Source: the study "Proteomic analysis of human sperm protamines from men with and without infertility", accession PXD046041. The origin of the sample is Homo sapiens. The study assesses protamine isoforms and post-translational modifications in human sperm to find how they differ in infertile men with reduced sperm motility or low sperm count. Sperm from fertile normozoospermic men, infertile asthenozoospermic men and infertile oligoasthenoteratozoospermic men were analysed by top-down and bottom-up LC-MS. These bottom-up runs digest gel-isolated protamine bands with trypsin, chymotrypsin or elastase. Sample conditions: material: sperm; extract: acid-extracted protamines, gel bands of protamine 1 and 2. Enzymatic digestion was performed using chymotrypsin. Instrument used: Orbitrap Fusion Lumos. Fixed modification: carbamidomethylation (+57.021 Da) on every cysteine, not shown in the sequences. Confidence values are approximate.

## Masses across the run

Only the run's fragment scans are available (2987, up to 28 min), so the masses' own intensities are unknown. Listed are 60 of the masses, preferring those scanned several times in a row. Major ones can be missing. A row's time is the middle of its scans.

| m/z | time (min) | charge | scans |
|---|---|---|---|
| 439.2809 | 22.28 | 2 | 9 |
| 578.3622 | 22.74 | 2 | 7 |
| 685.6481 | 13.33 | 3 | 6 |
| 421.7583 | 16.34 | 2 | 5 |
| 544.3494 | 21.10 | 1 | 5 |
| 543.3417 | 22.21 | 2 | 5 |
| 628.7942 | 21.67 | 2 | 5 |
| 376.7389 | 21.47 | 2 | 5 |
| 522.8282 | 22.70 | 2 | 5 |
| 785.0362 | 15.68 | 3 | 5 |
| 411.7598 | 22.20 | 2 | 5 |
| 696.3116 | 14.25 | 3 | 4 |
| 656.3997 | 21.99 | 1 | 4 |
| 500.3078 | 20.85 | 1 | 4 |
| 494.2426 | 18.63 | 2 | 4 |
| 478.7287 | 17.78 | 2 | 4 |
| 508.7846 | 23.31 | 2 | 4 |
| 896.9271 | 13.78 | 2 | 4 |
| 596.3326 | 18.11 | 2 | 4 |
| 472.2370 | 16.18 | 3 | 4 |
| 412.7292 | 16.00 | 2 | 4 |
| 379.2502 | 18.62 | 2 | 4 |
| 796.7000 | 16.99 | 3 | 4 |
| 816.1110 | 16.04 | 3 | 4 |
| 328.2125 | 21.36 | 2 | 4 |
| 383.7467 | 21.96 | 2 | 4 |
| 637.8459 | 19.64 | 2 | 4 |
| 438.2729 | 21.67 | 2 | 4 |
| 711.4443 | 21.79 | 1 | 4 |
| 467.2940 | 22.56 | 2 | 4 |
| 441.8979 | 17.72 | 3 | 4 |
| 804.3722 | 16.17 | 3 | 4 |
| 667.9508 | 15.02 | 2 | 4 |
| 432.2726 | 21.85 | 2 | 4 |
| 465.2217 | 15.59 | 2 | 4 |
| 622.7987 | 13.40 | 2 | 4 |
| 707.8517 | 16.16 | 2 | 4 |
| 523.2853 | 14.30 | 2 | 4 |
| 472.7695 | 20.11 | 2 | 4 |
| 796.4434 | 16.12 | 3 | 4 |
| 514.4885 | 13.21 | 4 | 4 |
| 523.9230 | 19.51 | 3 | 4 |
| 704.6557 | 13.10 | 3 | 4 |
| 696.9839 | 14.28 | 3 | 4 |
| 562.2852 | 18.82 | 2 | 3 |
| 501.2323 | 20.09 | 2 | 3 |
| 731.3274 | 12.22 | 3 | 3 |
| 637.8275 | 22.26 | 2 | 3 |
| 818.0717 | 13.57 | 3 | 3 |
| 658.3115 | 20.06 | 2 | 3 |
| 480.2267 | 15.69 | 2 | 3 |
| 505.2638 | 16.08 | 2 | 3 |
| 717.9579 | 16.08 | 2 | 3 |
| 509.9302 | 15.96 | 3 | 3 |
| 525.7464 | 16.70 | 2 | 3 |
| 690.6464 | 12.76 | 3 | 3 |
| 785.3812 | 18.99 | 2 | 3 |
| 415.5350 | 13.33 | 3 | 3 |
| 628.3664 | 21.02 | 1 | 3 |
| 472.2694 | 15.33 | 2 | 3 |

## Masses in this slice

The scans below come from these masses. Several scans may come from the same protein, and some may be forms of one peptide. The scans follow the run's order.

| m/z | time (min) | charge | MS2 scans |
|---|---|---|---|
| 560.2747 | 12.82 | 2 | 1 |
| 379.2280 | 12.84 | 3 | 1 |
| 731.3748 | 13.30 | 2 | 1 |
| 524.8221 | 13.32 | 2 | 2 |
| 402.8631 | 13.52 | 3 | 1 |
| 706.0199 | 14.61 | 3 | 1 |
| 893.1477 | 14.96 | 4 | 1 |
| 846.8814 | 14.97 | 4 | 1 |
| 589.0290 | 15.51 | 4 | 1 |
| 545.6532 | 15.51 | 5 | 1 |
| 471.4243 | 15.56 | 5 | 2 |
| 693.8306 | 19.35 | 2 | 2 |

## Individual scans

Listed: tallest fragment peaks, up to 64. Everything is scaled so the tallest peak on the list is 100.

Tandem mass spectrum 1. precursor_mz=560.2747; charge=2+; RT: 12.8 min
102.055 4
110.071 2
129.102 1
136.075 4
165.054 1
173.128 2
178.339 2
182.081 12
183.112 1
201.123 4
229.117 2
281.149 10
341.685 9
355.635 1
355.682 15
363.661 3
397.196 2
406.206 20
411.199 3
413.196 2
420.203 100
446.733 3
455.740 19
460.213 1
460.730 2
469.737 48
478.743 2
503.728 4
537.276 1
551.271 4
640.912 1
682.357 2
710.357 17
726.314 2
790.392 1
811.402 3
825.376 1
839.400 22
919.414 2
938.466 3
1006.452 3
Possible peptides:
- LSERSHEVY (0.99)
Protein: Protamine-2 (PRM2, P04554)
Peak identities: b_7 2+ = 420.203, b_8 2+ = 469.737, b_7 = 839.400, b_6 = 710.357, b_6 2+ = 355.682, y_1 = 182.081, y_2 = 281.149, p-H2O 2+ = 551.271, imm(E) = 102.055, b_2 = 201.123, imm(Y) = 136.075, y_8 2+ = 503.728, y_8 = 1006.452, a_7 = 811.402, b_7-H2O 2+ = 411.199, b_8 = 938.466, int. EV = 229.117, b_8-H2O 2+ = 460.730, a_6 = 682.357, a_2 = 173.128, imm(H) = 110.071, b_2-H2O = 183.112, y_7 2+ = 460.213

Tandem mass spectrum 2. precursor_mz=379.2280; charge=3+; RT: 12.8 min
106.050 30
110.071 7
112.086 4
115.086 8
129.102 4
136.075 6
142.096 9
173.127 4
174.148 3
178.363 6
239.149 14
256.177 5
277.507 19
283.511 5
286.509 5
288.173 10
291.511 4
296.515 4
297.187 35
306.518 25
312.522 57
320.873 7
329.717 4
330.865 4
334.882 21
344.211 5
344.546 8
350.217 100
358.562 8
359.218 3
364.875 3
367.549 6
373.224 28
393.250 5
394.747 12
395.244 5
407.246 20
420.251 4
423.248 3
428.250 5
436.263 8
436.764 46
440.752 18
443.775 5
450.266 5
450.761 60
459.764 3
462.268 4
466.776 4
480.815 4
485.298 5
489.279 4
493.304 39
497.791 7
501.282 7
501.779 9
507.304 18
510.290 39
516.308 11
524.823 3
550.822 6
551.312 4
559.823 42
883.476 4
Possible peptides:
- VRYRVRSLS (0.99)
Protein: Protamine-2 (PRM2, P04554)
Peak identities: y_6-H2O 2+ = 350.217, b_7-NH3 2+ = 450.761, y_8-NH3 2+ = 510.290, y_1 = 106.050, p-H2O 3+ = 373.224, b_6-NH3 2+ = 407.246, y_7 2+ = 440.752, b_8-NH3 2+ = 507.304, b_2-NH3 = 239.149, b_4 2+ = 288.173, imm(Y) = 136.075, b_7-H2O 2+ = 450.266, b_2 = 256.177, imm(R-NH3) = 112.086, y_4 = 462.268, y_6 2+ = 359.218

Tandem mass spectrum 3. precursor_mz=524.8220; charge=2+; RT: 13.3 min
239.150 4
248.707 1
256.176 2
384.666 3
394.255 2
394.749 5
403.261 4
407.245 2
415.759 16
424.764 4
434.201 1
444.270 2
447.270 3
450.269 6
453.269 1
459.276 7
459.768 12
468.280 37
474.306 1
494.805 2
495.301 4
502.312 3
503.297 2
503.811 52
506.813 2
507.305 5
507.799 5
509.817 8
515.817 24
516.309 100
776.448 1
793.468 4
Possible peptides:
- VRYRVRSL (0.99)
Protein: Protamine-2 (PRM2, P04554)
Peak identities: p-NH3 2+ = 516.309, p-H2O 2+ = 515.817, b_6 2+ = 415.759, b_7 2+ = 459.276, b_7-H2O 2+ = 450.269, y_6 = 793.468, b_2-NH3 = 239.150, b_2 = 256.176, b_6-NH3 2+ = 407.245, y_4 = 474.306, y_6-NH3 = 776.448

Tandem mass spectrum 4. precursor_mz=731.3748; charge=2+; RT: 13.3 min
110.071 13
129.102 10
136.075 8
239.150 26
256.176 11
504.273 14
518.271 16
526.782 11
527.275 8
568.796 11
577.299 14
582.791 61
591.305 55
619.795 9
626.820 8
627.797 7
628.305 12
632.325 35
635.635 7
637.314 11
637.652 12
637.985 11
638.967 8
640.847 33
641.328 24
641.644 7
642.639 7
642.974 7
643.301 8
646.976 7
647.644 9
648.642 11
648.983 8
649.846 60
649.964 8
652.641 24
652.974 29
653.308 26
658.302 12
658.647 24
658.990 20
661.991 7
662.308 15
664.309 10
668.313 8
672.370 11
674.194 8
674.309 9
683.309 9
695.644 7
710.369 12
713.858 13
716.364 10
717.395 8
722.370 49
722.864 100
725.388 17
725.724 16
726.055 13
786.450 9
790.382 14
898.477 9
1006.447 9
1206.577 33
Against scan 1, the neutral mass is about 342.20 Da heavier. Shared peaks include scan 1's y_8. Moved by the same mass, divided by the ion's charge: that scan's b_6 2+ to 526.782 (b_9 2+ here), b_7 2+ to 591.305 (b_10 2+ here), b_8 2+ to 640.847 (b_11 2+ here).
Possible peptides:
- VRSLSERSHEVY (0.99)
Protein: Protamine-2 (PRM2, P04554)
Peak identities: p-NH3 2+ = 722.864, b_10-NH3 2+ = 582.791, b_10 2+ = 591.305, p-H2O 2+ = 722.370, b_11-NH3 2+ = 632.325, b_11 2+ = 640.847, y_10 = 1206.577, b_2-NH3 = 239.150, b_9-NH3 2+ = 518.271, y_6 = 790.382, imm(H) = 110.071, b_9 2+ = 526.782, b_6 = 672.370, b_2 = 256.176, y_8 = 1006.447, b_8-NH3 = 898.477, imm(Y) = 136.075

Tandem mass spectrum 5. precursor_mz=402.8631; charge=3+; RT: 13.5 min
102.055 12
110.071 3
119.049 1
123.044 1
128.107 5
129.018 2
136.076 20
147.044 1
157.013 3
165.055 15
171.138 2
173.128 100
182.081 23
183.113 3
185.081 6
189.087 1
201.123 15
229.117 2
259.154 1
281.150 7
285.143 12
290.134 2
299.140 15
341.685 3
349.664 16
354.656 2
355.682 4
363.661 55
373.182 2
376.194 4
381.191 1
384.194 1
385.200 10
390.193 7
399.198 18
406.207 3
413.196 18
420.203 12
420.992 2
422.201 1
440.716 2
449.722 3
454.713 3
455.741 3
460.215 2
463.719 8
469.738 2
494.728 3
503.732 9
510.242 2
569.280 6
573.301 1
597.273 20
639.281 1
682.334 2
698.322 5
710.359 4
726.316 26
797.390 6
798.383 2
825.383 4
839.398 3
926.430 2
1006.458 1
Relative to scan 1, the neutral mass is about 87.03 Da heavier. The peaks in common include that scan's y_1, y_2, y_7 2+, y_8 and y_8 2+. Moved by the same mass, divided by the ion's charge: that scan's b_6 to 797.390 (b_7 here), b_6 2+ to 399.198 (b_7 2+ here), b_7 to 926.430 (b_8 here), b_7 2+ to 463.719 (b_8 2+ here).
Possible peptides:
- SLSERSHEVY (0.98)
Protein: Protamine-2 (PRM2, P04554)
Peak identities: a_2 = 173.128, y_1 = 182.081, imm(Y) = 136.076, b_7 2+ = 399.198, b_2 = 201.123, imm(E) = 102.055, y_8 2+ = 503.732, b_8 2+ = 463.719, b_7-H2O 2+ = 390.193, y_2 = 281.150, b_7 = 797.390, imm(H) = 110.071, b_8-H2O 2+ = 454.713, b_2-H2O = 183.113, y_8-H2O 2+ = 494.728, int. EV = 229.117, int. SER = 373.182, int. ERSH = 510.242, y_7 2+ = 460.215, b_8 = 926.430, b_5 = 573.301, y_8 = 1006.458

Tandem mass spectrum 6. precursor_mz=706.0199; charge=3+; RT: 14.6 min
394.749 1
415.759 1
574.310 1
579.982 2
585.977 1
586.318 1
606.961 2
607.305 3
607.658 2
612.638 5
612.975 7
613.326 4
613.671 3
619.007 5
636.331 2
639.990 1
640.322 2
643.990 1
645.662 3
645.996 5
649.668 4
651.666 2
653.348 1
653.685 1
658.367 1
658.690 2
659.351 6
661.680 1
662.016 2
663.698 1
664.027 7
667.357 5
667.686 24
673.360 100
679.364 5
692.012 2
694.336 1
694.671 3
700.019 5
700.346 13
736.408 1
Possible peptides:
- VRYRVRSLSERS[+79.9663]HEVY (0.20)
- VRYRVRSLS[+79.9663]ERSHEVY (0.10)
- VRYRVRS[+79.9663]LSERSHEVY (0.10)
- VRYRVRSLSERSHEVY[+79.9663] (0.05)
Protein: Protamine-2 (PRM2, P04554), if the peptide is right
Peak identities for the first candidate: p-H3PO4 3+ = 673.360, p-NH3 3+ = 700.346, p-H2O 3+ = 700.019, b_6 2+ = 415.759, b_12-H3PO4 2+ = 736.408

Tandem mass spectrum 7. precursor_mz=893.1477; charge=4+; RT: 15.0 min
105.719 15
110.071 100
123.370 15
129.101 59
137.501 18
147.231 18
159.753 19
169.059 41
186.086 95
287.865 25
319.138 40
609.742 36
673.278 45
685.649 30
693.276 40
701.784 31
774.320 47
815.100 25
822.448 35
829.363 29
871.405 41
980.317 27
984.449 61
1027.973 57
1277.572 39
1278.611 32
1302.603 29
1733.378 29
Possible peptides:
- GQEQGHHGQEEQGLSPEHVEVYERTHGQSHY (0.90)
Protein: Protamine-2 (PRM2, P04554)
Peak identities: imm(H) = 110.071, b_2 = 186.086, y_16 2+ = 984.449, y_17 2+ = 1027.973, b_7 = 774.320, b_12 2+ = 673.278, y_14 2+ = 871.405, b_2-NH3 = 169.059, y_2 = 319.138, b_13-NH3 2+ = 693.276, y_10 = 1277.572, b_13 2+ = 701.784, y_17 3+ = 685.649, y_7 = 829.363

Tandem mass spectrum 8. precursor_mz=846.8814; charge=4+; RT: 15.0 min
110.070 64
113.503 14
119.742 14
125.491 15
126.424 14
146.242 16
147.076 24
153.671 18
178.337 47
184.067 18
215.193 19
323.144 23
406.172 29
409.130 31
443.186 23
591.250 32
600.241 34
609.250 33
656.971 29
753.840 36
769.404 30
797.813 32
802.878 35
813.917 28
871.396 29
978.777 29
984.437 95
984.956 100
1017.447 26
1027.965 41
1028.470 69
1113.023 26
Compared with scan 7, the neutral mass is about 185.07 Da lighter. The peaks in common include that scan's y_14 2+, y_16 2+ and y_17 2+. Moved by the same mass, divided by the ion's charge: that scan's b_13 2+ to 609.250 (b_11 2+ here).
Possible peptides:
- EQGHHGQEEQGLSPEHVEVYERTHGQSHY (0.90)
Protein: Protamine-2 (PRM2, P04554)
Peak identities: y_16 2+ = 984.437, y_17 2+ isotope = 1028.470, imm(H) = 110.070, y_17 2+ = 1027.965, y_13 2+ = 802.878, b_11-H2O 2+ = 600.241, b_11 2+ = 609.250, y_5 = 591.250, y_14 2+ = 871.396, y_3 = 406.172, y_19 2+ = 1113.023, b_8-H2O 2+ = 443.186, int. QGH = 323.144

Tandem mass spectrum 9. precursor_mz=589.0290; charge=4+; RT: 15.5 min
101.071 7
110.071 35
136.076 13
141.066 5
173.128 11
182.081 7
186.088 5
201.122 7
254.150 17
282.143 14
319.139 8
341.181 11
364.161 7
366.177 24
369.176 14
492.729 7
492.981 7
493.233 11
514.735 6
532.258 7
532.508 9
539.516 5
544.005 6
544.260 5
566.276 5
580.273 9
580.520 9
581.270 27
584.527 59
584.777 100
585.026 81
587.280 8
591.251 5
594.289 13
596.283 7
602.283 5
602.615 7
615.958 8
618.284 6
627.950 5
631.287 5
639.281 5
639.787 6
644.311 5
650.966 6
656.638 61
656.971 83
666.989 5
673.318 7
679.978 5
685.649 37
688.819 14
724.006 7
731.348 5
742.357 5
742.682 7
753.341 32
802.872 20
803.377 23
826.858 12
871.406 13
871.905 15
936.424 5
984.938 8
Compared with scan 8, the neutral mass is about 1031.41 Da lighter. The peaks in common include that scan's y_5, y_13 2+ and y_14 2+.
Possible peptides:
- QGLSPEHVEVYERTHGQSHY (0.99)
Protein: Protamine-2 (PRM2, P04554)
Peak identities: p-NH3 4+ = 584.777, y_16 3+ isotope = 656.971, p-NH3 4+ isotope = 585.026, y_16 3+ = 656.638, p-H2O 4+ = 584.527, y_17 3+ = 685.649, imm(H) = 110.071, y_12 2+ = 753.341, y_14 3+ = 581.270, b_7-H2O 2+ = 366.177, y_13 2+ isotope = 803.377, y_13 2+ = 802.872, y_14 2+ isotope = 871.905, b_3-NH3 = 282.143, b_4-NH3 = 369.176, y_11 2+ = 688.819, imm(Y) = 136.076, b_6-H2O = 594.289, y_14 2+ = 871.406, y_8 2+ = 493.233, int. LS-CO = 173.128, y_2 = 319.139, a_1 = 101.071, int. PEH = 364.161, int. LS = 201.122, y_1 = 182.081, y_10 2+ isotope = 639.787, b_7-H2O = 731.348, b_2 = 186.088, y_19 3+ = 742.357, y_10 2+ = 639.281, y_5 = 591.251

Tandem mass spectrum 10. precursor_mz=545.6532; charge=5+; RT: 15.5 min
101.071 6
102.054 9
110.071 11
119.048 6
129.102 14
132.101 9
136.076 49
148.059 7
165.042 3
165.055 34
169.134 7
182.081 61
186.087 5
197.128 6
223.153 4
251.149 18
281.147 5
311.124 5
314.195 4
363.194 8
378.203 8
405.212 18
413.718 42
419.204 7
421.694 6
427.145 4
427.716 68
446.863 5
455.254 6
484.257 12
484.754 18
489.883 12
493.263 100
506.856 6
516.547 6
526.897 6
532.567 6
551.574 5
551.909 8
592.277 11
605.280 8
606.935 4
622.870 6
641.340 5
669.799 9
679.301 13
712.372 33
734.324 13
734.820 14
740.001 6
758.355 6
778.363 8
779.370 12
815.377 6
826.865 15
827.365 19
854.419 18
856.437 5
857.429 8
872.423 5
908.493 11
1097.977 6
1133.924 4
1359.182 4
Possible peptides:
- LHGQEQGHHGQEEQGLSPEHVEVY (0.90)
Protein: Protamine-2 (PRM2, P04554)
Peak identities: y_1 = 182.081, imm(Y) = 136.076, b_15 2+ isotope = 827.365, y_7-H2O = 854.419, b_2 = 251.149, b_15 2+ = 826.865, b_13 2+ isotope = 734.820, b_13 2+ = 734.324, b_13 3+ = 489.883, imm(H) = 110.071, imm(E) = 102.054, b_12 2+ = 669.799, b_15 3+ isotope = 551.909, b_11 2+ = 605.280, b_4-NH3 = 419.204, y_13 2+ = 758.355, b_14 3+ = 532.567, imm(Q) = 101.071, b_22 3+ = 815.377, b_15 3+ = 551.574, y_7 = 872.423, y_2 = 281.147, b_12 3+ = 446.863, a_2 = 223.153

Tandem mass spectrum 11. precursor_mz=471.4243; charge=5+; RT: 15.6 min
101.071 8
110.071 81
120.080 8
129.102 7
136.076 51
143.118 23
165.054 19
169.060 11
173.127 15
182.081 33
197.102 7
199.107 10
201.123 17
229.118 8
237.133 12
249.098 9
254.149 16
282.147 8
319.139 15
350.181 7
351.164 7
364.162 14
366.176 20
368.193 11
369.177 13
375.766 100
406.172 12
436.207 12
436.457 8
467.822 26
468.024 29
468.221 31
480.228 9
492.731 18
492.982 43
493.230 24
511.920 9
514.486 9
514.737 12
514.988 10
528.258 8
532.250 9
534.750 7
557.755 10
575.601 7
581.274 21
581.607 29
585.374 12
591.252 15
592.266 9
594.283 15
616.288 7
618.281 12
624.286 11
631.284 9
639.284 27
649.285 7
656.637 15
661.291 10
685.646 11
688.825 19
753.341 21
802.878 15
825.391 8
Same neutral mass as scan 9, in a different charge state and at about the same time. Recurring here: that scan's y_8 2+, y_10 2+, y_11 2+, y_12 2+, y_13 2+, y_14 3+, y_16 3+ and y_17 3+.
Possible peptides:
- QGLSPEHVEVYERTHGQSHY (0.99)
Protein: Protamine-2 (PRM2, P04554)
Peak identities: imm(H) = 110.071, imm(Y) = 136.076, y_1 = 182.081, p-NH3 5+ isotope = 468.221, y_14 3+ isotope = 581.607, p-NH3 5+ = 468.024, y_10 2+ = 639.284, p-H2O 5+ = 467.822, y_8 2+ = 493.230, y_14 3+ = 581.274, y_12 2+ = 753.341, b_7-H2O 2+ = 366.176, y_11 2+ = 688.825, int. LS = 201.123, y_5 = 591.252, y_13 2+ = 802.878, b_6-H2O = 594.283, y_2 = 319.139, y_16 3+ = 656.637, int. LS-CO = 173.127, int. PEH = 364.162, b_4-NH3 = 369.177, y_3 = 406.172, int. HV = 237.133, y_15 3+ = 624.286, b_4-H2O = 368.193, b_2-NH3 = 169.060, y_17 3+ = 685.646, y_9 2+ = 557.755, b_9-H2O 2+ = 480.228, b_3-NH3 = 282.147, a_1 = 101.071, int. VE = 229.118

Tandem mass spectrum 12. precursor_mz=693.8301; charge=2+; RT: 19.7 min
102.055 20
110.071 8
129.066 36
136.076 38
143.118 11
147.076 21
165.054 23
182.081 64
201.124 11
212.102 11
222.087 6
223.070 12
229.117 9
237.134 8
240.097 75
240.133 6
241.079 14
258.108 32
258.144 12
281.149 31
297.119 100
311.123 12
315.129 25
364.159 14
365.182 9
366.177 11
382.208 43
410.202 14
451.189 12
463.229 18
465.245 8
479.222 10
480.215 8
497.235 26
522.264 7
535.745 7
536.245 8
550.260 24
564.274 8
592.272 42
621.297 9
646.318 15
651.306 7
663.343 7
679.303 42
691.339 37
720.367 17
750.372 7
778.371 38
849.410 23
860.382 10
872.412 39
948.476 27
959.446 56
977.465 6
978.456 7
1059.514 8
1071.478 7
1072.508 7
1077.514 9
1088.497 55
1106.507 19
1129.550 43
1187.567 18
Against scan 10, this peptide measures about 1337.58 Da lighter. Recurring here: scan 10's y_1, y_2 and y_7.
Possible peptides:
- EQGLSPEHVEVY (0.99)
Protein: Protamine-2 (PRM2, P04554)
Peak identities: b_3-H2O = 297.119, b_2-H2O = 240.097, y_1 = 182.081, y_8 = 959.446, b_10-H2O = 1088.497, y_10 = 1129.550, int. PEHVE = 592.272, y_7 = 872.412, imm(Y) = 136.076, int. PEHVEV = 691.339, b_2 = 258.108, y_2 = 281.149, b_5-H2O = 497.235, b_3 = 315.129, a_1 = 102.055, b_10 = 1106.507, b_11-H2O = 1187.567, int. PEHV = 463.229, y_5 = 646.318, b_2-NH3 = 241.079, b_4-H2O = 410.202, int. PEH = 364.159, int. GLS = 258.144, int. EHV = 366.177, int. LS = 201.124, b_8-H2O = 860.382, int. VE = 229.117, int. HVEV = 465.245, int. HV = 237.134, imm(H) = 110.071, int. GLS-H2O = 240.133, b_9 = 977.465

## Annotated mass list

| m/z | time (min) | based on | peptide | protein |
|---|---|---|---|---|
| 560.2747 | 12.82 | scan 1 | LSERSHEVY | PRM2 |
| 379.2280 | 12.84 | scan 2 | VRYRVRSLS | PRM2 |
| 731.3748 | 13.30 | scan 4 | VRSLSERSHEVY | PRM2 |
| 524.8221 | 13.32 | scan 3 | VRYRVRSL | PRM2 |
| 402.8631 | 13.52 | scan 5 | SLSERSHEVY | PRM2 |
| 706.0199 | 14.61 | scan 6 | VRYRVRSLSERS[+79.9663]HEVY (only a guess) | PRM2, if the peptide is right |
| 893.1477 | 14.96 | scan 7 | GQEQGHHGQEEQGLSPEHVEVYERTHGQSHY | PRM2 |
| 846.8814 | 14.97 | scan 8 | EQGHHGQEEQGLSPEHVEVYERTHGQSHY | PRM2 |
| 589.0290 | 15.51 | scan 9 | QGLSPEHVEVYERTHGQSHY | PRM2 |
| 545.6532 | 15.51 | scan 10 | LHGQEQGHHGQEEQGLSPEHVEVY | PRM2 |
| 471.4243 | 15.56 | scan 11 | QGLSPEHVEVYERTHGQSHY | PRM2 |
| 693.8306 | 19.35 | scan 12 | EQGLSPEHVEVY | PRM2 |

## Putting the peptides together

- Scans 1, 2, 3, 4, 5, 7, 8, 9, 10, 11 and 12: 10 peptides of Protamine-2 (PRM2, P04554). These scans cover residues 2-17 and 21-53 of its 102 residues. Scan 6 may belong here too.